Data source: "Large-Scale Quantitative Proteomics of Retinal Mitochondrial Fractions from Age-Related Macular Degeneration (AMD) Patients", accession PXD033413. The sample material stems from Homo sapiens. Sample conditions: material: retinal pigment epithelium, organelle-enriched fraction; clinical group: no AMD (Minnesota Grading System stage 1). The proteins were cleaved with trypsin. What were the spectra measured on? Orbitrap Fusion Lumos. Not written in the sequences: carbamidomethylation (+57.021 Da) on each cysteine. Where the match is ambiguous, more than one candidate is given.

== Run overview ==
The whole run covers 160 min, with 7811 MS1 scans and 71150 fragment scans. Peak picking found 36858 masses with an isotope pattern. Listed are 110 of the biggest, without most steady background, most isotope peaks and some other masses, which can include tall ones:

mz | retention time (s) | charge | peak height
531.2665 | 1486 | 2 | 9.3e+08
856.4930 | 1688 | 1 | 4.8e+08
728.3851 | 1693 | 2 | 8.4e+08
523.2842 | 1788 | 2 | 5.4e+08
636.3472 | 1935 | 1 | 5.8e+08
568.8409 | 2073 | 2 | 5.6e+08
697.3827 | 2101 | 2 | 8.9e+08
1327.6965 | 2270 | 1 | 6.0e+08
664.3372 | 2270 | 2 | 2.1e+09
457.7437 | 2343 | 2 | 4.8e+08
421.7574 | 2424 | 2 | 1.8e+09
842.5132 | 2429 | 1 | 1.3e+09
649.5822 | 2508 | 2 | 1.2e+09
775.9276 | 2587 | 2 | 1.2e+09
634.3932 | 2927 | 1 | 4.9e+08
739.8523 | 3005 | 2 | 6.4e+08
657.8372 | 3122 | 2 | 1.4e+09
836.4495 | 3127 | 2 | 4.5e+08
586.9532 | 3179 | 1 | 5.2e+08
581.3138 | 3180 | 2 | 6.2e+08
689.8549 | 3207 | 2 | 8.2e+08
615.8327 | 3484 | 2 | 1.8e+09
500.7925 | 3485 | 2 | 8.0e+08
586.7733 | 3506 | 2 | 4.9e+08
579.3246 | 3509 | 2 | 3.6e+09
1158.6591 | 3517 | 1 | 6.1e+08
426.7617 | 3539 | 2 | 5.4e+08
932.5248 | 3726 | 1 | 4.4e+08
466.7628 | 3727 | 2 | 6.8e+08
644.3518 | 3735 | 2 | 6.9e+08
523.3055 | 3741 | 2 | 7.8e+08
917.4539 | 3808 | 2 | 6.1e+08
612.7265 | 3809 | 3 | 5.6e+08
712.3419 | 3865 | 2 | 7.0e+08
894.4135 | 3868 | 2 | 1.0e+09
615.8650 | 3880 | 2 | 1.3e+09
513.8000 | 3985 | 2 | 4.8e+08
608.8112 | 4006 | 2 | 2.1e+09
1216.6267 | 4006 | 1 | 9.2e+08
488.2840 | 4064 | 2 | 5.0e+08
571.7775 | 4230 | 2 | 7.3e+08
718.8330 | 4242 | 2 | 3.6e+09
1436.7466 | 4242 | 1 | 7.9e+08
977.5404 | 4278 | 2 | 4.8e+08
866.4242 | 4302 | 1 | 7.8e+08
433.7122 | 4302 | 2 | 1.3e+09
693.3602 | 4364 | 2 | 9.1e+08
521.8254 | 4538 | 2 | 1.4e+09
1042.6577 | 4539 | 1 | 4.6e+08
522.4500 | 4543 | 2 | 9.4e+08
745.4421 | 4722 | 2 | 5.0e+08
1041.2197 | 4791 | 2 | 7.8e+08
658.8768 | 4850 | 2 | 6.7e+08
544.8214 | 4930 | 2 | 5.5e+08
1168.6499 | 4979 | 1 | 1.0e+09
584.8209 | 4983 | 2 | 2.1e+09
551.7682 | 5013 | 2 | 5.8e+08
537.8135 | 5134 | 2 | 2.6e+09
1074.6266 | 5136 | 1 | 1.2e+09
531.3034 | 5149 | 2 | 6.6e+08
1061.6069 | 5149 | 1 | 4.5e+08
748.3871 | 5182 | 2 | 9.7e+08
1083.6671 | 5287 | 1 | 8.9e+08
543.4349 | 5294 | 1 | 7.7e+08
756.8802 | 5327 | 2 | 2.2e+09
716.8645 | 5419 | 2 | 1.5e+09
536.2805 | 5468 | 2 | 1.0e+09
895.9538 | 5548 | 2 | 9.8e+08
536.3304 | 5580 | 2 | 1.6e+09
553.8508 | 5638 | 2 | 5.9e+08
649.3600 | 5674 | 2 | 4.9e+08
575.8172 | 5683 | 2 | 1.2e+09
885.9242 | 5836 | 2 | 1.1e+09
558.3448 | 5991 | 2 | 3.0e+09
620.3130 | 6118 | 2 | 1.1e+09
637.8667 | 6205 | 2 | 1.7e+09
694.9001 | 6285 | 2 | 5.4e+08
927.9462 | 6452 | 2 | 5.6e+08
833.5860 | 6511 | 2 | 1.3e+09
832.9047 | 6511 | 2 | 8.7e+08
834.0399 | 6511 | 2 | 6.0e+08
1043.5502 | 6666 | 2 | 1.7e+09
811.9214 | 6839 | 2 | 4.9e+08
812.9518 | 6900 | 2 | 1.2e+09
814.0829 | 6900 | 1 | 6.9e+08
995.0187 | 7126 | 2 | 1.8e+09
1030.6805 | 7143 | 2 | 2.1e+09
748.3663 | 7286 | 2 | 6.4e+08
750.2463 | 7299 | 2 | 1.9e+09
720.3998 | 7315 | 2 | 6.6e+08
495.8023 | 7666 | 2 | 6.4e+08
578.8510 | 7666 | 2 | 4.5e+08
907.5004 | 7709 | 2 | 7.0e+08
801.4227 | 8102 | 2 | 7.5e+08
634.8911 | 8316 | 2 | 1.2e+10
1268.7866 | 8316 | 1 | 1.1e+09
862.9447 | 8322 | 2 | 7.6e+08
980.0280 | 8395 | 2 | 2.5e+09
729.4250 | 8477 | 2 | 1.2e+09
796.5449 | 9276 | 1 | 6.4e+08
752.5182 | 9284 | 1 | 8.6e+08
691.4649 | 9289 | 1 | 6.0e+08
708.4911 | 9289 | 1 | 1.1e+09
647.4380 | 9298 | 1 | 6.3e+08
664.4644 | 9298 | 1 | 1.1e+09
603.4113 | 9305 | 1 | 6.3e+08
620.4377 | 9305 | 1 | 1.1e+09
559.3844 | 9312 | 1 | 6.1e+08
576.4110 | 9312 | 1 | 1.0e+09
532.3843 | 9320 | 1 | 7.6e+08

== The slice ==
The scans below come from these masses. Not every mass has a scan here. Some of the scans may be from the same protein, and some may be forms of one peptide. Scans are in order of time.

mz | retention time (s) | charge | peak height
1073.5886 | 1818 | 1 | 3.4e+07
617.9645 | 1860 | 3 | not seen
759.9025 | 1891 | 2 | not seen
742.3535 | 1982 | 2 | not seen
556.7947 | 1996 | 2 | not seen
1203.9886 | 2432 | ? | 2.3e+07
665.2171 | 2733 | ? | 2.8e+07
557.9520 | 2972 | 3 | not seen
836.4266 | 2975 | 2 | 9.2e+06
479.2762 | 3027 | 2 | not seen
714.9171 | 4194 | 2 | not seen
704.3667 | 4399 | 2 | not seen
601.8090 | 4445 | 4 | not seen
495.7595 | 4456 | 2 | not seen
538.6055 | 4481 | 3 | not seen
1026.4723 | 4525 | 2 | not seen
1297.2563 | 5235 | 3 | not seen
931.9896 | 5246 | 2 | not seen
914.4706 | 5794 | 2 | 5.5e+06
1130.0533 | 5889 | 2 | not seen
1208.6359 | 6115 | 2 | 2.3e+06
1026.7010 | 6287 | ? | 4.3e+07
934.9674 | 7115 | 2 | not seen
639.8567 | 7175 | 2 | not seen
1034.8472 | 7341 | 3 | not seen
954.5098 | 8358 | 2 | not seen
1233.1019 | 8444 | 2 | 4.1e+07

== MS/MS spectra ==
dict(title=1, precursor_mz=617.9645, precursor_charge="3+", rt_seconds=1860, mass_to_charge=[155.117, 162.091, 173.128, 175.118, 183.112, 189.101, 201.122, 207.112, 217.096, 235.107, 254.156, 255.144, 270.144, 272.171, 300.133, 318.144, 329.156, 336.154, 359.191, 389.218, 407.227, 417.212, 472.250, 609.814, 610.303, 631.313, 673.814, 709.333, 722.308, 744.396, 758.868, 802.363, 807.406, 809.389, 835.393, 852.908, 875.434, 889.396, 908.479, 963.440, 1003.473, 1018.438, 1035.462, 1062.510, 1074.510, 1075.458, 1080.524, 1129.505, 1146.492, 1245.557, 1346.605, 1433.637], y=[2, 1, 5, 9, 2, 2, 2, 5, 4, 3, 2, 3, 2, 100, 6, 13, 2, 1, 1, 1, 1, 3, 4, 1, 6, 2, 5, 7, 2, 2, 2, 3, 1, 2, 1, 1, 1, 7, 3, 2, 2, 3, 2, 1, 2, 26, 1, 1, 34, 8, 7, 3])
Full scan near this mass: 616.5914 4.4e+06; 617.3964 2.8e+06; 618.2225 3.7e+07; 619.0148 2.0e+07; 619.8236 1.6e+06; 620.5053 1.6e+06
First choice: FSTVAGESGSADTVRDPR
Confidence: 90%
Also possible: none close
Protein: Catalase (CAT, P04040)
Assignments: 173.128 (internal-TV-CO) | 175.118 (y1) | 183.112 (internal-TV-H2O) | 201.122 (internal-TV) | 207.112 (a2) | 217.096 (b2-H2O) | 235.107 (b2) | 255.144 (y2-NH3) | 272.171 (y2) | 318.144 (b3-H2O) | 336.154 (b3) | 359.191 (internal-STVA) | 417.212 (b4-H2O) | 472.250 (internal-DTVR) | 673.814 (y13++) | 709.333 (y14++) | 758.868 (y15++) | 809.389 (y16++) | 852.908 (y17++)

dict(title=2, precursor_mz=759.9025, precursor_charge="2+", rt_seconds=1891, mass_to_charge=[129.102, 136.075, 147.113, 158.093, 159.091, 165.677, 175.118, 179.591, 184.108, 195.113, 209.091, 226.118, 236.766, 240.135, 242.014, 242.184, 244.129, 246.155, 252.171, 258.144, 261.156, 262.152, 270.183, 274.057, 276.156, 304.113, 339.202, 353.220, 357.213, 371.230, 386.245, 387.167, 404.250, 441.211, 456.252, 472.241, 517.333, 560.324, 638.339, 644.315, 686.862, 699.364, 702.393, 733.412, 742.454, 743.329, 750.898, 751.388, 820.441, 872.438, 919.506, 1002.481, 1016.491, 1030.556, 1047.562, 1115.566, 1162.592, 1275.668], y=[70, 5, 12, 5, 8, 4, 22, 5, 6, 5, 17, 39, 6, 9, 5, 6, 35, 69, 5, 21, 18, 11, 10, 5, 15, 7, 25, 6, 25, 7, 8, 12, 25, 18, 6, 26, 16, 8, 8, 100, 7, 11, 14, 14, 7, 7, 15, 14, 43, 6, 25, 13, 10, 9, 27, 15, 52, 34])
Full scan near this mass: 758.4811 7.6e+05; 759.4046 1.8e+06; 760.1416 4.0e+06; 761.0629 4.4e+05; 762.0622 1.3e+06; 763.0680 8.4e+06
First choice: DKLDQVSSEIKEK
Confidence: 99%
Also possible: none close
Protein: Very-long-chain 3-oxoacyl-CoA reductase (HSD17B12, Q53GQ0)
Assignments: 129.102 (y1-H2O) | 147.113 (y1) | 226.118 (b2-H2O) | 242.184 (internal-KL) | 244.129 (b2) | 258.144 (y2-H2O) | 276.156 (y2) | 304.113 (internal-SSE) | 339.202 (b3-H2O) | 353.220 (internal-EIK-H2O) | 357.213 (b3) | 371.230 (internal-EIK) | 386.245 (y3-H2O) | 404.250 (y3) | 472.241 (b4) | 517.333 (y4) | 638.339 (y11++) | 686.862 (b12++) | 699.364 (b6) | 702.393 (y12++) | 733.412 (y6) | 750.898 (parent-H2O++) | 751.388 (parent-NH3++) | 820.441 (y7) | 919.506 (y8) | 1002.481 (b9) | 1030.556 (y9-NH3) | 1047.562 (y9) | 1115.566 (b10) | 1162.592 (y10) | 1275.668 (y11)

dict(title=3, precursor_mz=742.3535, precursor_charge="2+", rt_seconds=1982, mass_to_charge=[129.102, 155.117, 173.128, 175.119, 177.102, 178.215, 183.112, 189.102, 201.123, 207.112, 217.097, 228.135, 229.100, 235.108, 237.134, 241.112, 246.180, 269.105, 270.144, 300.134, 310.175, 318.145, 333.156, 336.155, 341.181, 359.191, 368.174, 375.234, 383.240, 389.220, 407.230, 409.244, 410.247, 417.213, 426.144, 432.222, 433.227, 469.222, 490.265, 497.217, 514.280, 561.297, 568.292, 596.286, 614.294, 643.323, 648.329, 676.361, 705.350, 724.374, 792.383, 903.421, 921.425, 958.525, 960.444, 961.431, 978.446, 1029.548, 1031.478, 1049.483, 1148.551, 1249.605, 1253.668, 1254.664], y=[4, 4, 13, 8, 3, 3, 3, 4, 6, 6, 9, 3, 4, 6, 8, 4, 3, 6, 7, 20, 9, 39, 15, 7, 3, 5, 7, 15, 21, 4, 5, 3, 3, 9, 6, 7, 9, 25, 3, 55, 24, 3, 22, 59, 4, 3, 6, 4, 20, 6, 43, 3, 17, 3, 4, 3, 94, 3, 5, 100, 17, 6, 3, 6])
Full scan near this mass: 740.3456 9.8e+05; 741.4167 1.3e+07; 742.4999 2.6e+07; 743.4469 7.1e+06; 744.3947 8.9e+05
Relative to scan 1, the neutral mass is about 368.18 Da lighter. Recurring here: scan 1's b2, b3 and y1.
First choice: FSTVAGESGSADTVR
Confidence: 99%
Also possible: none close
Protein: Catalase (CAT, P04040)
Assignments: 173.128 (internal-TV-CO) | 175.119 (y1) | 183.112 (internal-TV-H2O) | 201.123 (internal-TV) | 207.112 (a2) | 217.097 (b2-H2O) | 228.135 (internal-VAG) | 235.108 (b2) | 318.145 (b3-H2O) | 336.155 (b3) | 359.191 (internal-STVA) | 375.234 (y3) | 417.213 (b4-H2O) | 490.265 (y4) | 561.297 (y5) | 648.329 (y6) | 705.350 (y7) | 792.383 (y8) | 903.421 (y9-H2O) | 921.425 (y9) | 960.444 (y10-H2O) | 978.446 (y10) | 1031.478 (y11-H2O) | 1049.483 (y11) | 1148.551 (y12) | 1249.605 (y13)

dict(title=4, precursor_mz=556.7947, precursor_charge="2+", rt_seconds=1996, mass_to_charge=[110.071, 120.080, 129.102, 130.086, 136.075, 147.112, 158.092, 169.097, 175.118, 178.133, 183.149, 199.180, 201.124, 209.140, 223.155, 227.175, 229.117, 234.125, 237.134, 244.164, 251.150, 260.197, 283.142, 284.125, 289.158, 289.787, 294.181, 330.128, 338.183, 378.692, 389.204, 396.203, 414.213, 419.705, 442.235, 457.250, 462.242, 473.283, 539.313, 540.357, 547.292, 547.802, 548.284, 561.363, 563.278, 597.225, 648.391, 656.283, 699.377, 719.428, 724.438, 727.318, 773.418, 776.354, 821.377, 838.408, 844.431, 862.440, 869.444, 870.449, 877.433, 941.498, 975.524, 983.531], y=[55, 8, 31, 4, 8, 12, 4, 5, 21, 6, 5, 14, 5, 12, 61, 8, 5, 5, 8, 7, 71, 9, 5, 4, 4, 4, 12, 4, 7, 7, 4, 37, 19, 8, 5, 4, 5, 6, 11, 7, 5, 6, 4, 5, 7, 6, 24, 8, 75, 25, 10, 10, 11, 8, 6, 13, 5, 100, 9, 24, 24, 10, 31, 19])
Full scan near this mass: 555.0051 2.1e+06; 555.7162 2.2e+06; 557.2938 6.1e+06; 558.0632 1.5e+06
First choice: HLYPEGIGAR
Confidence: 99%
Also possible: none close
Protein: Protein O-mannosyl-transferase 2 (POMT2, Q9UKY4)
Assignments: 110.071 (imm. H) | 136.075 (imm. Y) | 158.092 (y1-NH3) | 175.118 (y1) | 223.155 (a2) | 251.150 (b2) | 284.125 (internal-PEG) | 396.203 (b3-H2O) | 414.213 (b3) | 473.283 (y5) | 548.284 (parent-NH3++) | 699.377 (y7) | 844.431 (y8-H2O) | 862.440 (y8) | 975.524 (y9)

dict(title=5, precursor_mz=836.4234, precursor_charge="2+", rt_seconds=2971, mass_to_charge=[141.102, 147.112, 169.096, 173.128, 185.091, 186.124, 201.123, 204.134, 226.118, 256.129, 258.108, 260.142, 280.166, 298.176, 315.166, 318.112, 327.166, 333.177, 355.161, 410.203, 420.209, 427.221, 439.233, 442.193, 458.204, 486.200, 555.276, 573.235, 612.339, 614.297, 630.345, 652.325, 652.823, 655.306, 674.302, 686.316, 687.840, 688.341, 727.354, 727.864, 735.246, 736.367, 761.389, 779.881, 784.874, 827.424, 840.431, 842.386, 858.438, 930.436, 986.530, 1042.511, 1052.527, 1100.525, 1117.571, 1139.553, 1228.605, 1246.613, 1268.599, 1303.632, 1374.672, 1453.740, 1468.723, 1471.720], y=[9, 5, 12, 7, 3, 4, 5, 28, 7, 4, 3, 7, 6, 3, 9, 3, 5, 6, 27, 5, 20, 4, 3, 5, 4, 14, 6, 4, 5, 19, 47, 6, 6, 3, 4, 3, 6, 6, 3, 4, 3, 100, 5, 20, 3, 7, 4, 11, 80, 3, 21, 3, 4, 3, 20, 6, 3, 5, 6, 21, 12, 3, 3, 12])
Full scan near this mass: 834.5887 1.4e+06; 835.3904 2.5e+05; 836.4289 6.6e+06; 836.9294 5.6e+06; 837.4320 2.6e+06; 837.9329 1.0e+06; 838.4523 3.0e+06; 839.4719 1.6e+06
First choice: LSPAGEMKPMPLSEGK
Confidence: 99%
Also possible: none close
Protein: Bcl-2-like protein 13 (BCL2L13, Q9BXK5)
Assignments: 141.102 (internal-PA-CO) | 147.112 (y1) | 169.096 (internal-PA) | 173.128 (a2) | 185.091 (internal-SP) | 186.124 (y2-H2O) | 201.123 (b2) | 204.134 (y2) | 226.118 (internal-PAG) | 256.129 (internal-SPA) | 258.108 (internal-AGE) | 260.142 (internal-MK) | 280.166 (b3-H2O) | 298.176 (b3) | 315.166 (y3-H2O) | 318.112 (internal-GEM) | 333.177 (y3) | 355.161 (internal-PAGE) | 420.209 (y4) | 427.221 (internal-PLSE) | 439.233 (internal-PMPL) | 486.200 (internal-PAGEM) | 555.276 (b6) | 612.339 (y6-H2O) | 614.297 (internal-PAGEMK) | 630.345 (y6) | 652.325 (y12++) | 652.823 (y12++ 13C) | 655.306 (internal-PMPLSE) | 686.316 (b7) | 687.840 (y13++) | 688.341 (y13++ 13C) | 727.354 (y14-H2O++) | 736.367 (y14++) | 761.389 (y7) | 779.881 (y15++) | 827.424 (parent-H2O++) | 840.431 (y8-H2O) | 858.438 (y8) | 986.530 (y9) | 1042.511 (b10) | 1117.571 (y10) | 1139.553 (b11) | 1228.605 (y11-H2O) | 1246.613 (y11) | 1303.632 (y12) | 1374.672 (y13) | 1468.723 (b14) | 1471.720 (y14)

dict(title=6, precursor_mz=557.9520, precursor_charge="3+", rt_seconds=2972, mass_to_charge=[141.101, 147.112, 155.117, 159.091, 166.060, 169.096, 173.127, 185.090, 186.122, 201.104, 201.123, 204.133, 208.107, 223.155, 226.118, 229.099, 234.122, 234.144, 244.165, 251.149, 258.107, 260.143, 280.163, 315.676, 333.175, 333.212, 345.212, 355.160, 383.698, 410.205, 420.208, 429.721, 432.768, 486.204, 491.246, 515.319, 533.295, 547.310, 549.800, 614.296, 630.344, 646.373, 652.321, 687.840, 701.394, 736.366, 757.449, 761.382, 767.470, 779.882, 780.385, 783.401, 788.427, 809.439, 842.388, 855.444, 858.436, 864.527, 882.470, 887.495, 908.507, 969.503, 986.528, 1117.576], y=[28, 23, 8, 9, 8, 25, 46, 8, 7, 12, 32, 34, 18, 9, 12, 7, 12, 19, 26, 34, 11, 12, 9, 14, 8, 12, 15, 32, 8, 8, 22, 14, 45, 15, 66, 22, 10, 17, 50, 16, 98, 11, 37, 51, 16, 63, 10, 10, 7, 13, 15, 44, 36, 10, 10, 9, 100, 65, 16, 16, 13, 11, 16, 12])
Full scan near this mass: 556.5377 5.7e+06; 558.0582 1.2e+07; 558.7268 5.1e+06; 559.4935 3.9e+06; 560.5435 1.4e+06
The same neutral mass as scan 5, at another charge and at about the same time. The peaks in common include that scan's y7, y8, y9, y10, y12++, y13++, y14++ and y15++.
First choice: LSPAGEMKPMPLSEGK
Confidence: 99%
Also possible: none close
Protein: Bcl-2-like protein 13 (BCL2L13, Q9BXK5)
Assignments: 141.101 (internal-PA-CO) | 147.112 (y1) | 169.096 (internal-PA) | 173.127 (a2) | 185.090 (internal-SP) | 186.122 (y2-H2O) | 201.104 (internal-PM-CO) | 201.123 (b2) | 204.133 (y2) | 226.118 (internal-PAG) | 229.099 (internal-PM) | 258.107 (internal-AGE) | 260.143 (internal-MK) | 280.163 (b3-H2O) | 315.676 (y6++) | 333.175 (y3) | 355.160 (internal-PAGE) | 420.208 (y4) | 429.721 (y8++) | 486.204 (internal-PAGEM) | 491.246 (y14+++) | 533.295 (y5) | 614.296 (internal-PAGEMK) | 630.344 (y6) | 652.321 (y12++) | 687.840 (y13++) | 736.366 (y14++) | 761.382 (y7) | 779.882 (y15++) | 780.385 (y15++ 13C) | 858.436 (y8) | 969.503 (y9-NH3) | 986.528 (y9) | 1117.576 (y10)
Another precursor seems to contribute: QTVSWAVTPK (2+), giving 244.165 (y2) | 345.212 (y3) | 515.319 (y5) | 701.394 (y6) | 788.427 (y7) | 887.495 (y8)

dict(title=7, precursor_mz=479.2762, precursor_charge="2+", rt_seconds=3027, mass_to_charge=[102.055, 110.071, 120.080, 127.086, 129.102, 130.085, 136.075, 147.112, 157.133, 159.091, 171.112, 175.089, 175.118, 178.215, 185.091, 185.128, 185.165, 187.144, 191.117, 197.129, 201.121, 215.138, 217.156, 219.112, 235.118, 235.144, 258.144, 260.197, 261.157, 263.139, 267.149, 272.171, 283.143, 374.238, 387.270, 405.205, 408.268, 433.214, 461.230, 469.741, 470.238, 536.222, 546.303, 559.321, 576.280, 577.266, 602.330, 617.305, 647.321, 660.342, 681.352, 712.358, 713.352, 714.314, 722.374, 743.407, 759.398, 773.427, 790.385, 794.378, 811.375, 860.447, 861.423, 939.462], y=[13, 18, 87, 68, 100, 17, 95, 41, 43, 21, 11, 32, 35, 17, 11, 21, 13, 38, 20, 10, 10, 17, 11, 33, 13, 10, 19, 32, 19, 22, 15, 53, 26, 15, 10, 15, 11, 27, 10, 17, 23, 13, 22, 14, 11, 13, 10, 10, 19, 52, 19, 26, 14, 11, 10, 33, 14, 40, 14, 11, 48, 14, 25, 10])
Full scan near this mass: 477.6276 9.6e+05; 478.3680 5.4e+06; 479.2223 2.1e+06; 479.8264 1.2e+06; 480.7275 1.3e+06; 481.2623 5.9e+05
First choice: ALLNLSNGR
Confidence: 99%
Also possible: none close
Protein: Transient receptor potential cation channel subfamily V member 4 (TRPV4, Q9HBA0)
Assignments: 157.133 (a2) | 175.118 (y1) | 185.128 (b2) | 433.214 (y4) | 546.303 (y5) | 660.342 (y6) | 773.427 (y7)

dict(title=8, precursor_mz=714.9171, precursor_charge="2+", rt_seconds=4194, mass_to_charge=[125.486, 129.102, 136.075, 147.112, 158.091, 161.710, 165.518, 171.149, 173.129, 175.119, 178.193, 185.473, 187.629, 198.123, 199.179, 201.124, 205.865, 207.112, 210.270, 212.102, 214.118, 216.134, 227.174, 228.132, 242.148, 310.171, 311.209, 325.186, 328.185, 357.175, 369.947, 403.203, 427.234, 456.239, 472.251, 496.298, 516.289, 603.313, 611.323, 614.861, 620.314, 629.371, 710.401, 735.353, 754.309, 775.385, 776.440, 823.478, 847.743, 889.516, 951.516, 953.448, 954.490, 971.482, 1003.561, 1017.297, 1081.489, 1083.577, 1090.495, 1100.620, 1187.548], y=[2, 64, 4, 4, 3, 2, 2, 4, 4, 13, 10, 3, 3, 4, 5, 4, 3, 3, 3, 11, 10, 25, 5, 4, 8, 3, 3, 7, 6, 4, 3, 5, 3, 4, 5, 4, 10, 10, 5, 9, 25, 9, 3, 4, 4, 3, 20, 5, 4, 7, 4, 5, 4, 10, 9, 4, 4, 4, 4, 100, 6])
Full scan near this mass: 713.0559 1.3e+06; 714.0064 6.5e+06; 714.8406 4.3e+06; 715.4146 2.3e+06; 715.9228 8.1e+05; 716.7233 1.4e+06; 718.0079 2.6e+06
First choice: LSKPNIFILNNR
Confidence: 99%
Also possible: none close
Protein: Mitofusin-1 (MFN1, Q8IWA4)
Assignments: 158.091 (y1-NH3) | 173.129 (a2) | 175.119 (y1) | 201.124 (b2) | 311.209 (b3-H2O) | 325.186 (internal-PNI) | 403.203 (y3) | 472.251 (internal-PNIF) | 516.289 (y4) | 614.861 (y10++) | 629.371 (y5) | 776.440 (y6) | 889.516 (y7) | 1003.561 (y8) | 1100.620 (y9)

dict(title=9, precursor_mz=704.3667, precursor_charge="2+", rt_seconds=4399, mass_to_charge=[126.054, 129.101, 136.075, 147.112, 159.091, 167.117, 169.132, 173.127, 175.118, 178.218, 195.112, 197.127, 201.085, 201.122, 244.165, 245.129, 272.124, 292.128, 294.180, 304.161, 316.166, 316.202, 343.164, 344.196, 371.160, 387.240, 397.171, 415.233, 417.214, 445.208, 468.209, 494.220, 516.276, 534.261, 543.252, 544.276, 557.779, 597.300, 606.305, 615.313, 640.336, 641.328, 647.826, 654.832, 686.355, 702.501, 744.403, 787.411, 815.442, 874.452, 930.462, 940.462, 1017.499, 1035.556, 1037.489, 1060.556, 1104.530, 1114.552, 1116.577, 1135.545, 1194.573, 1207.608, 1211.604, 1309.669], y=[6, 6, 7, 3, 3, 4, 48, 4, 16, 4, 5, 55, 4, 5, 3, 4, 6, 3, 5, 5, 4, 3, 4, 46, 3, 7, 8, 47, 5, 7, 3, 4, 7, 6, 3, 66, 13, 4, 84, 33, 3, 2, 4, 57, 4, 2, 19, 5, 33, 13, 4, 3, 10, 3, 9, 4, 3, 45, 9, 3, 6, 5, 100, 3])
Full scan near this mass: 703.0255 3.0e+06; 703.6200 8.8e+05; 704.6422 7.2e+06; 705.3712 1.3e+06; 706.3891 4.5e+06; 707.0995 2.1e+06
First choice: VPPPSDAPLPFDR
Confidence: 99%
Also possible: none close
Protein: Complement C1q tumor necrosis factor-related protein 5 (C1QTNF5, Q9BXJ0)
Assignments: 167.117 (internal-PP-CO) | 169.132 (a2) | 175.118 (y1) | 195.112 (internal-PP) | 197.127 (b2) | 245.129 (internal-PF) | 294.180 (b3) | 397.171 (internal-PPSD) | 468.209 (internal-PPSDA) | 494.220 (internal-PPPSD) | 534.261 (y4) | 557.779 (y10++) | 597.300 (y11-H2O++) | 606.305 (y11++) | 654.832 (y12++) | 744.403 (y6) | 815.442 (y7) | 930.462 (y8) | 1017.499 (y9) | 1114.552 (y10) | 1194.573 (y11-NH3) | 1211.604 (y11)

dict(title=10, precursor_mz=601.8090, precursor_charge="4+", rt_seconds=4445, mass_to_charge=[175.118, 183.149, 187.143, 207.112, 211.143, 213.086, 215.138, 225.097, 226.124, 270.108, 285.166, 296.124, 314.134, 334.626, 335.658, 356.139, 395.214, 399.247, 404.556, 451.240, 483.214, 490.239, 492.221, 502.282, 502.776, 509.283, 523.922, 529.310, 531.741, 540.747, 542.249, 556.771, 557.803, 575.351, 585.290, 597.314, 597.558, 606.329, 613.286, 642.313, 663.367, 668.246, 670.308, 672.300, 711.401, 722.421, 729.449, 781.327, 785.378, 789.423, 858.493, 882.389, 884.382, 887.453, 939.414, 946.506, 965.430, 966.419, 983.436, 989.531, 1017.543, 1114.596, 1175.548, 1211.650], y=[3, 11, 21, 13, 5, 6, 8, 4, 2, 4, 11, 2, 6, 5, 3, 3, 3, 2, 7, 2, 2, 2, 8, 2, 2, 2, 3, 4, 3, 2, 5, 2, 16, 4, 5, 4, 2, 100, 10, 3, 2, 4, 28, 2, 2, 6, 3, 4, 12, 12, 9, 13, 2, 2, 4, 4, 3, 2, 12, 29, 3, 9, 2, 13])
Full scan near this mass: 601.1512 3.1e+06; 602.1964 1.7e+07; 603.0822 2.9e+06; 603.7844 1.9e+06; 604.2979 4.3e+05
First choice: RQPCAGPDTPIPPASHFSLSLR
Confidence: 99%
Also possible: none close
Protein: Inositol polyphosphate 5-phosphatase K (INPP5K, Q9BT40)
Assignments: 175.118 (y1) | 183.149 (internal-PI-CO) | 211.143 (internal-PI) | 213.086 (internal-PD) | 225.097 (internal-SH) | 270.108 (internal-GPD) | 285.166 (b2) | 296.124 (internal-PDT-H2O) | 314.134 (internal-PDT) | 335.658 (b6++) | 404.556 (y11+++) | 483.214 (b9-H2O++) | 490.239 (internal-PPASH) | 492.221 (b9++) | 531.741 (b10-H2O++) | 540.747 (b10++) | 542.249 (b4) | 557.803 (y10++) | 575.351 (y5) | 585.290 (a5) | 597.558 (parent-NH3++++) | 606.329 (y11++) | 613.286 (b5) | 642.313 (a6) | 670.308 (b6) | 711.401 (y13++) | 722.421 (y6) | 882.389 (b8) | 946.506 (y8) | 965.430 (b9-H2O) | 983.436 (b9) | 1017.543 (y9) | 1114.596 (y10) | 1211.650 (y11)

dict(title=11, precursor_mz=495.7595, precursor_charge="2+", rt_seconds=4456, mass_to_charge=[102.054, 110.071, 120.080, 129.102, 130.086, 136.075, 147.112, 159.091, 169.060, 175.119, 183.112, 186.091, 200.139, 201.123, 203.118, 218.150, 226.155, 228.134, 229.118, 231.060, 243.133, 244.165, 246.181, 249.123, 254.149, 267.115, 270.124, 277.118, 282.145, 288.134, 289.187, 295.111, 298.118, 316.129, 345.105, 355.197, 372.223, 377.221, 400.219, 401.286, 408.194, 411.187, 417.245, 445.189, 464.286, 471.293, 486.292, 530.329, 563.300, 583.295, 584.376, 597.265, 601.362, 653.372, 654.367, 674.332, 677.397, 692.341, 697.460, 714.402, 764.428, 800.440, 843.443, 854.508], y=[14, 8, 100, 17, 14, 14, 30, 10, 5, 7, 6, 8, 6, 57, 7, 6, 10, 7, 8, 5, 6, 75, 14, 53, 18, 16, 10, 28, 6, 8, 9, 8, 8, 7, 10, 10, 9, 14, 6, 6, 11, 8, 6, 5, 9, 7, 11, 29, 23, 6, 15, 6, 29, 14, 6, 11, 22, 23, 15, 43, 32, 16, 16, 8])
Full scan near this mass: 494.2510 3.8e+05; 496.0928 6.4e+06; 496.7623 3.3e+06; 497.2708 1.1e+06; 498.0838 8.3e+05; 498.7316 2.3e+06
First choice: FELDIEPK
Confidence: 99%
Also possible: none close
Protein: Membralin (TMEM259, Q4ZIN3)
Assignments: 102.054 (imm. E) | 120.080 (imm. F) | 129.102 (y1-H2O) | 130.086 (y1-NH3) | 147.112 (y1) | 226.155 (y2-H2O) | 244.165 (y2) | 249.123 (a2) | 277.118 (b2) | 355.197 (y3-H2O) | 486.292 (y4) | 714.402 (y6) | 843.443 (y7)

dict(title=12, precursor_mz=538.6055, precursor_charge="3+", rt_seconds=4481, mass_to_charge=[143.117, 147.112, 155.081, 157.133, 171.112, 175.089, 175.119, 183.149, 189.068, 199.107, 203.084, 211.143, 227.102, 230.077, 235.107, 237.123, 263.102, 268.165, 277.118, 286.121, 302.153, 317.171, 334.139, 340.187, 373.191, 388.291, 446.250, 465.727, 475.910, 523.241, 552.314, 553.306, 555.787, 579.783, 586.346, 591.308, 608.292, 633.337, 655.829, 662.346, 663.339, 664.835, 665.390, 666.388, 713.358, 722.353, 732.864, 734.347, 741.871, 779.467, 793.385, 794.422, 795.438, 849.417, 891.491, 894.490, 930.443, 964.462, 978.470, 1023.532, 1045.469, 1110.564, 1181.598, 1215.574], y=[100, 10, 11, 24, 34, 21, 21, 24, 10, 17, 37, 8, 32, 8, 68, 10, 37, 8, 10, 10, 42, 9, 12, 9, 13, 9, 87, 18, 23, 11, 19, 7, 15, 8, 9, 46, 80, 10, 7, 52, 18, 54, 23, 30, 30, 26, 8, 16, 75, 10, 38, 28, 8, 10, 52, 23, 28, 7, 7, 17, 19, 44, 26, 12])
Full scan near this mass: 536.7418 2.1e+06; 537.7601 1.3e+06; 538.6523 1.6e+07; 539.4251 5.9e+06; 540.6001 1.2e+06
First choice: AVDFASEDIYDKIK
Confidence: 99%
Also possible: none close
Protein: Very-long-chain 3-oxoacyl-CoA reductase (HSD17B12, Q53GQ0)
Assignments: 143.117 (a2) | 147.112 (y1) | 171.112 (b2) | 334.139 (internal-DFA) | 388.291 (y3) | 555.787 (y9++) | 591.308 (y10++) | 655.829 (y11-H2O++) | 664.835 (y11++) | 722.353 (y12++) | 734.347 (b13++) | 779.467 (y6) | 894.490 (y7) | 1023.532 (y8) | 1110.564 (y9) | 1181.598 (y10)

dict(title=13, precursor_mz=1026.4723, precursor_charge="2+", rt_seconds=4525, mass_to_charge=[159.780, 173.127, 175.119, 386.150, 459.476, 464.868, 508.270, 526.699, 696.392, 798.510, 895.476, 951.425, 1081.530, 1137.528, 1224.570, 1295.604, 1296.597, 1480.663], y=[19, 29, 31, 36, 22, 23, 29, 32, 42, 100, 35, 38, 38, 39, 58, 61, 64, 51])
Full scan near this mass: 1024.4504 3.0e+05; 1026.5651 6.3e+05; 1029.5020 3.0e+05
First choice: SLQNEGQASSVAEQDFWR
Confidence: 90%
Also possible: none close
Protein: TRAF-type zinc finger domain-containing protein 1 (TRAFD1, O14545)
Assignments: 173.127 (a2) | 175.119 (y1) | 508.270 (y3) | 951.425 (y7) | 1137.528 (y9) | 1224.570 (y10) | 1295.604 (y11) | 1296.597 (y11 13C) | 1480.663 (y13)

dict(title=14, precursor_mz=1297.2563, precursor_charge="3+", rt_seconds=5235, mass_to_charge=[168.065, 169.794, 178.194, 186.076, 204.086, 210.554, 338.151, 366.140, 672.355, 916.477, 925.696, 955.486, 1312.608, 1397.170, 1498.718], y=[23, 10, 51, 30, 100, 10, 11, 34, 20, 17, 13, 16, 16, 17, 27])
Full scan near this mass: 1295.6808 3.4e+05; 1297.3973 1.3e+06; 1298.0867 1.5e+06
First choice: no confident match

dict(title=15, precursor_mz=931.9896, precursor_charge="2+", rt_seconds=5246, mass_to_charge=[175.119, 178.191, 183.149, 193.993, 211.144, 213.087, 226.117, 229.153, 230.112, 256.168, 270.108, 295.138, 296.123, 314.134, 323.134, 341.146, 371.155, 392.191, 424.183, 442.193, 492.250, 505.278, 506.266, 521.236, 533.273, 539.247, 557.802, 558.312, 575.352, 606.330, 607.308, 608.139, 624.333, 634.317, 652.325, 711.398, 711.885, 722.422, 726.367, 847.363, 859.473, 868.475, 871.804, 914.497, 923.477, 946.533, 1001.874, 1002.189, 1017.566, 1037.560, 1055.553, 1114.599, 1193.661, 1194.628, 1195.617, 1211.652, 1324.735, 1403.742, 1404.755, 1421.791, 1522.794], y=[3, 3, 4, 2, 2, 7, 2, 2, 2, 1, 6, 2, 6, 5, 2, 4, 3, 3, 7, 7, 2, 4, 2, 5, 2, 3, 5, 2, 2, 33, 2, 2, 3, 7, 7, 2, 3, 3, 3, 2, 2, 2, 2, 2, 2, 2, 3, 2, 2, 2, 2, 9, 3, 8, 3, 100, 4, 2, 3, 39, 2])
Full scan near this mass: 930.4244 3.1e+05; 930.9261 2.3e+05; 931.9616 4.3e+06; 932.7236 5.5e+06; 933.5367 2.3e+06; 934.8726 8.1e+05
Compared with scan 10, the neutral mass is about 541.24 Da lighter. The peaks in common include that scan's y1, y5, y6, y10, y10++, y11, y11++ and y13++. Shifted by that mass: scan 10's b8 to 341.146 (b4 here), b9 to 442.193 (b5 here).
First choice: AGPDTPIPPASHFSLSLR
Confidence: 99%
Also possible: none close
Protein: Inositol polyphosphate 5-phosphatase K (INPP5K, Q9BT40)
Assignments: 175.119 (y1) | 183.149 (internal-PI-CO) | 211.144 (internal-PI) | 213.087 (internal-PD) | 226.117 (b3) | 270.108 (internal-GPD) | 296.123 (internal-PDT-H2O) | 314.134 (internal-PDT) | 323.134 (b4-H2O) | 341.146 (b4) | 371.155 (internal-GPDT) | 424.183 (b5-H2O) | 442.193 (b5) | 521.236 (b6-H2O) | 539.247 (b6) | 557.802 (y10++) | 575.352 (y5) | 606.330 (y11++) | 624.333 (a7) | 634.317 (b7-H2O) | 652.325 (b7) | 711.398 (y13++) | 722.422 (y6) | 859.473 (y7) | 923.477 (parent-NH3++) | 1114.599 (y10) | 1194.628 (y11-NH3) | 1211.652 (y11) | 1324.735 (y12) | 1404.755 (y13-NH3) | 1421.791 (y13)

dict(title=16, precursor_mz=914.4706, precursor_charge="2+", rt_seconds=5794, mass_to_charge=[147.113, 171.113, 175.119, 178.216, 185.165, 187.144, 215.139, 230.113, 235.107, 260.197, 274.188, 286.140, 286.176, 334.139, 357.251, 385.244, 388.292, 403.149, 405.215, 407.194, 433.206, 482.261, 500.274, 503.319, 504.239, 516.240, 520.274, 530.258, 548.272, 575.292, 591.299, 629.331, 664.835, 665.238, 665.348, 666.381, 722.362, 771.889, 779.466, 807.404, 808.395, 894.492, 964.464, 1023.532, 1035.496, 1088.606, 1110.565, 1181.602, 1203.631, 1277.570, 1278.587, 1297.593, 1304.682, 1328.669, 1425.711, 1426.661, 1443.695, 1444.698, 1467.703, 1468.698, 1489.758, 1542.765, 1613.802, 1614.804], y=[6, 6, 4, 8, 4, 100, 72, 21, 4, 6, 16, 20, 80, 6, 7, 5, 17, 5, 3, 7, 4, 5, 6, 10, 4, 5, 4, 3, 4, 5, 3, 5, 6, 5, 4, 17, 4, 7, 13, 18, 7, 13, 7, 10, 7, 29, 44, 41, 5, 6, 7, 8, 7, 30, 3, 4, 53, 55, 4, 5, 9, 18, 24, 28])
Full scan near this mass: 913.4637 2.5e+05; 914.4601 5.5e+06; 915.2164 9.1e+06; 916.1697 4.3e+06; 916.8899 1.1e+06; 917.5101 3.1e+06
Against scan 12, the neutral mass is about 214.13 Da heavier. Shared peaks include scan 12's y3, y6, y7, y8, y9, y10, y10++ and y11++. Shifted by that mass: that scan's b2 to 385.244 (b4 here).
First choice: TIAVDFASEDIYDKIK
Confidence: 99%
Also possible: none close
Protein: Very-long-chain 3-oxoacyl-CoA reductase (HSD17B12, Q53GQ0)
Assignments: 147.113 (y1) | 171.113 (internal-AV) | 187.144 (a2) | 215.139 (b2) | 260.197 (y2) | 286.140 (internal-AVD) | 286.176 (b3) | 334.139 (internal-DFA) | 357.251 (a4) | 385.244 (b4) | 388.292 (y3) | 407.194 (internal-YDK) | 433.206 (internal-AVDF) | 482.261 (b5-H2O) | 500.274 (b5) | 503.319 (y4) | 520.274 (internal-IYDK) | 591.299 (y10++) | 629.331 (b6-H2O) | 664.835 (y11++) | 666.381 (y5) | 771.889 (y13++) | 779.466 (y6) | 807.404 (y14++) | 894.492 (y7) | 1023.532 (y8) | 1110.565 (y9) | 1181.602 (y10) | 1328.669 (y11) | 1426.661 (y12-NH3) | 1443.695 (y12) | 1444.698 (y12 13C) | 1542.765 (y13) | 1613.802 (y14) | 1614.804 (y14 13C)

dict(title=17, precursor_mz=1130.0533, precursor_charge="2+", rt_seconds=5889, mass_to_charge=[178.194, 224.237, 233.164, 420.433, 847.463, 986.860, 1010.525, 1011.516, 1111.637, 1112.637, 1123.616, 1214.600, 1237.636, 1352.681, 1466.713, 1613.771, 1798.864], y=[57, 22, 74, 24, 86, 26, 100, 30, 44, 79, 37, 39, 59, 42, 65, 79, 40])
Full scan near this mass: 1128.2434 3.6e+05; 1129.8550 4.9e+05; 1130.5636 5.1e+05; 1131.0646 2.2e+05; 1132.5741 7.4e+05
First choice: FIEAGQFNDNLYGTSIQSVR
Confidence: 90%
Also possible: none close
Protein: Disks large homolog 3 (DLG3, Q92796)
Assignments: 233.164 (a2) | 847.463 (y8) | 1010.525 (y9) | 1123.616 (y10) | 1237.636 (y11) | 1352.681 (y12) | 1466.713 (y13) | 1613.771 (y14) | 1798.864 (y16)

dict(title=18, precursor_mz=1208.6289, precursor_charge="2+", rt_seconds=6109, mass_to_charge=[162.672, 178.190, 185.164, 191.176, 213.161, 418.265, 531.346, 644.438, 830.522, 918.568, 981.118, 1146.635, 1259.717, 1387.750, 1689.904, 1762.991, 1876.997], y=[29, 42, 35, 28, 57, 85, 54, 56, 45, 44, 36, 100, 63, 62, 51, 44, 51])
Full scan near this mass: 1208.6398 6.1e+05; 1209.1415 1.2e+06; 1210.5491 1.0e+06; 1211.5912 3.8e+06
First choice: LVAQEGESSQQLNDSSVIISALK
Confidence: 90%
Also possible: none close
Protein: Prostaglandin E synthase 2 (PTGES2, Q9H7Z7)
Assignments: 185.164 (a2) | 213.161 (b2) | 418.265 (y4) | 531.346 (y5) | 644.438 (y6) | 830.522 (y8) | 1146.635 (y11) | 1259.717 (y12) | 1689.904 (y16)

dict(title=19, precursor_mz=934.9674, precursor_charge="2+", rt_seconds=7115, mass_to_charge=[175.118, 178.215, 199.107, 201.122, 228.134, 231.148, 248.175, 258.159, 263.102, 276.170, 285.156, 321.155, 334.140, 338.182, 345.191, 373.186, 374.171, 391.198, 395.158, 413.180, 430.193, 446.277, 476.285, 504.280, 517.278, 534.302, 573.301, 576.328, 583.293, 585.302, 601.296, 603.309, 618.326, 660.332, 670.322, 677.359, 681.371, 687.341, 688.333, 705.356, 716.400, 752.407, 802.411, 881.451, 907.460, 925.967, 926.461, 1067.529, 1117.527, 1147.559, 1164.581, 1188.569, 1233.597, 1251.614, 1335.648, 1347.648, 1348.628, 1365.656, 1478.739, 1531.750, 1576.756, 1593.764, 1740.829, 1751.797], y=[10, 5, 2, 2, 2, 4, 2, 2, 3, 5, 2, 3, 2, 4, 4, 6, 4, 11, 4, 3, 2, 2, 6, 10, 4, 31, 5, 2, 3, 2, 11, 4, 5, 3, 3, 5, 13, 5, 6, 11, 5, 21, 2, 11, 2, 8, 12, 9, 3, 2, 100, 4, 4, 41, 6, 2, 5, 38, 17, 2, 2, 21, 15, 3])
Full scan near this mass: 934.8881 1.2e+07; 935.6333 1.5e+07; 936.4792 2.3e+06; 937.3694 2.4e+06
First choice: KFDLNSPWEAFPVYR
Confidence: 99%
Also possible: none close
Protein: NADH dehydrogenase [ubiquinone] iron-sulfur protein 3, mitochondrial (NDUFS3, O75489)
Assignments: 175.118 (y1) | 228.134 (internal-LN) | 248.175 (a2) | 258.159 (b2-H2O) | 263.102 (internal-FD) | 276.170 (b2) | 321.155 (y2-NH3) | 338.182 (y2) | 373.186 (b3-H2O) | 374.171 (b3-NH3) | 391.198 (b3) | 413.180 (internal-PWE) | 430.193 (internal-DLNS) | 476.285 (a4) | 504.280 (b4) | 517.278 (y4-NH3) | 534.302 (y4) | 601.296 (b5-NH3) | 618.326 (b5) | 677.359 (a6) | 681.371 (y5) | 687.341 (b6-H2O) | 688.333 (b6-NH3) | 705.356 (b6) | 752.407 (y6) | 802.411 (b7) | 881.451 (y7) | 925.967 (parent-H2O++) | 926.461 (parent-NH3++) | 1067.529 (y8) | 1117.527 (b9) | 1147.559 (y9-NH3) | 1164.581 (y9) | 1188.569 (b10) | 1233.597 (y10-H2O) | 1251.614 (y10) | 1347.648 (y11-H2O) | 1348.628 (y11-NH3) | 1365.656 (y11) | 1478.739 (y12) | 1531.750 (b13) | 1593.764 (y13) | 1740.829 (y14)

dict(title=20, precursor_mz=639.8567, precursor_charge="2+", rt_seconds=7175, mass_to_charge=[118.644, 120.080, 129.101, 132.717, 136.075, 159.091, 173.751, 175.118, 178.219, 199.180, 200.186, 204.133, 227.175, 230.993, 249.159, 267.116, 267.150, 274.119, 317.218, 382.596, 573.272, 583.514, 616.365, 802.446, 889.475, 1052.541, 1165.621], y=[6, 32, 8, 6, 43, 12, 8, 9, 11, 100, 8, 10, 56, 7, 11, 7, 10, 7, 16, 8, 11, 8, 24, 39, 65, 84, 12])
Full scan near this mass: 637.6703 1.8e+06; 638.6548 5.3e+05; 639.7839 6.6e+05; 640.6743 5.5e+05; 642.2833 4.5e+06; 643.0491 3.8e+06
First choice: ILYSWGELLGK
Confidence: 99%
Also possible: none close
Protein: Rab GTPase-activating protein 1-like (RABGAP1L, Q5R372)
Assignments: 129.101 (y1-H2O) | 136.075 (imm. Y) | 159.091 (imm. W) | 199.180 (a2) | 200.186 (a2 13C) | 204.133 (y2) | 227.175 (b2) | 274.119 (internal-SW) | 317.218 (y3) | 616.365 (y6) | 802.446 (y7) | 889.475 (y8) | 1052.541 (y9) | 1165.621 (y10)

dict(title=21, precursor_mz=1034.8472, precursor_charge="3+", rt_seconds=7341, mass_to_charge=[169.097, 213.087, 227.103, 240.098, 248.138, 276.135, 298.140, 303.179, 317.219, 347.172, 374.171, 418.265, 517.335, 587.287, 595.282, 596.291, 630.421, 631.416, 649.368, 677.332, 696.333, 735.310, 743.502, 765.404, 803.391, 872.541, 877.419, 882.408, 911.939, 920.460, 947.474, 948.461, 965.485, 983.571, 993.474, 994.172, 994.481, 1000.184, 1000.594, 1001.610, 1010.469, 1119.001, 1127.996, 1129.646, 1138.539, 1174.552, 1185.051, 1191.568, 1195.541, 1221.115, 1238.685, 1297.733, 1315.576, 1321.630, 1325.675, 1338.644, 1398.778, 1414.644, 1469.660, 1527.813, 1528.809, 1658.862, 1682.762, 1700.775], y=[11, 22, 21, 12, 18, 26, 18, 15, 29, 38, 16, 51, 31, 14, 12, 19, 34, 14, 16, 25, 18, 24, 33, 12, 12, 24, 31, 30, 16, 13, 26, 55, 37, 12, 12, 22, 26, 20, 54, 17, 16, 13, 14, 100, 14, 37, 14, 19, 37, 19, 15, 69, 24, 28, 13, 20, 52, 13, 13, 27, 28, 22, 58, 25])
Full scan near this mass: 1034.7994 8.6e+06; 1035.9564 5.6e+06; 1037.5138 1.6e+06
First choice: unassigned

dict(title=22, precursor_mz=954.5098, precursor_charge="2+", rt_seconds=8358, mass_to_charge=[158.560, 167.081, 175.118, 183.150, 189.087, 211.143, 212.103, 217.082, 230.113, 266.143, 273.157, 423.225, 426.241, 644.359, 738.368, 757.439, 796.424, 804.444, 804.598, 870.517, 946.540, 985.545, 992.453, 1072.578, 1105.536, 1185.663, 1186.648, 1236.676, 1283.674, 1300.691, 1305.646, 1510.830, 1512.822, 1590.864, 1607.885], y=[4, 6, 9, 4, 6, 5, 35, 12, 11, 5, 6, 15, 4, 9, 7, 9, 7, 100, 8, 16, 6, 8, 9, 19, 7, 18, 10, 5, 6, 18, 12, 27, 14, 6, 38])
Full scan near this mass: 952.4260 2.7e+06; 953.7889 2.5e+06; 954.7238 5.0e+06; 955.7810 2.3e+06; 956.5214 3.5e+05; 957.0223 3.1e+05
First choice: ASAAPPLDLSDLLQLNNR
Confidence: 99%
Also possible: none close
Protein: Inositol polyphosphate 5-phosphatase K (INPP5K, Q9BT40)
Assignments: 175.118 (y1) | 183.150 (internal-PL-CO) | 211.143 (internal-PL) | 212.103 (b3-H2O) | 230.113 (b3) | 423.225 (internal-PPLD) | 644.359 (y5) | 757.439 (y6) | 804.444 (y14++) | 870.517 (y7) | 985.545 (y8) | 1072.578 (y9) | 1185.663 (y10) | 1283.674 (y11-NH3) | 1300.691 (y11) | 1510.830 (y13) | 1590.864 (y14-NH3) | 1607.885 (y14)

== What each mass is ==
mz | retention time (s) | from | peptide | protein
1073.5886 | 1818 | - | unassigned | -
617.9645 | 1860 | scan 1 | FSTVAGESGSADTVRDPR | CAT
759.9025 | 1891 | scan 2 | DKLDQVSSEIKEK | HSD17B12
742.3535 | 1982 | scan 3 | FSTVAGESGSADTVR | CAT
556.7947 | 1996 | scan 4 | HLYPEGIGAR | POMT2
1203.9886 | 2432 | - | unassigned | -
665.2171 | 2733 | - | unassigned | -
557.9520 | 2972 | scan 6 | LSPAGEMKPMPLSEGK | BCL2L13
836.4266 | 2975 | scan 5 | LSPAGEMKPMPLSEGK | BCL2L13
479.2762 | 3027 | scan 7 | ALLNLSNGR | TRPV4
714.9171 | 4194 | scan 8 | LSKPNIFILNNR | MFN1
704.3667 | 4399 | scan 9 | VPPPSDAPLPFDR | C1QTNF5
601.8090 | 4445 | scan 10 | RQPCAGPDTPIPPASHFSLSLR | INPP5K
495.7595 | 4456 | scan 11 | FELDIEPK | TMEM259
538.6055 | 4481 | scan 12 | AVDFASEDIYDKIK | HSD17B12
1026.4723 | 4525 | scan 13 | SLQNEGQASSVAEQDFWR | TRAFD1
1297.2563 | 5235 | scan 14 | unassigned | -
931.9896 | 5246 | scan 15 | AGPDTPIPPASHFSLSLR | INPP5K
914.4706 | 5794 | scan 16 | TIAVDFASEDIYDKIK | HSD17B12
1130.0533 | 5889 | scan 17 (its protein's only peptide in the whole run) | FIEAGQFNDNLYGTSIQSVR | DLG3 (rests on one peptide)
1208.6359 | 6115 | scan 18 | LVAQEGESSQQLNDSSVIISALK | PTGES2
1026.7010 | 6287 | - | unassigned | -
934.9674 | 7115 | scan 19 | KFDLNSPWEAFPVYR | NDUFS3
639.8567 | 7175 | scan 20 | ILYSWGELLGK | RABGAP1L
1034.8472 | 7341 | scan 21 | unassigned | -
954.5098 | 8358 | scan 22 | ASAAPPLDLSDLLQLNNR | INPP5K
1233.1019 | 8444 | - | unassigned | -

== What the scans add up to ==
- Scans 1 and 3: 2 peptides of Catalase (CAT, P04040). These scans cover residues 113-130 of its 527 residues.
- Scans 2, 12 and 16: 3 peptides of Very-long-chain 3-oxoacyl-CoA reductase (HSD17B12, Q53GQ0). These scans cover residues 85-97 and 104-119 of its 312 residues.
- Scans 10, 15 and 22: 3 peptides of Inositol polyphosphate 5-phosphatase K (INPP5K, Q9BT40). These scans cover residues 24-41 and 277-298 of its 448 residues.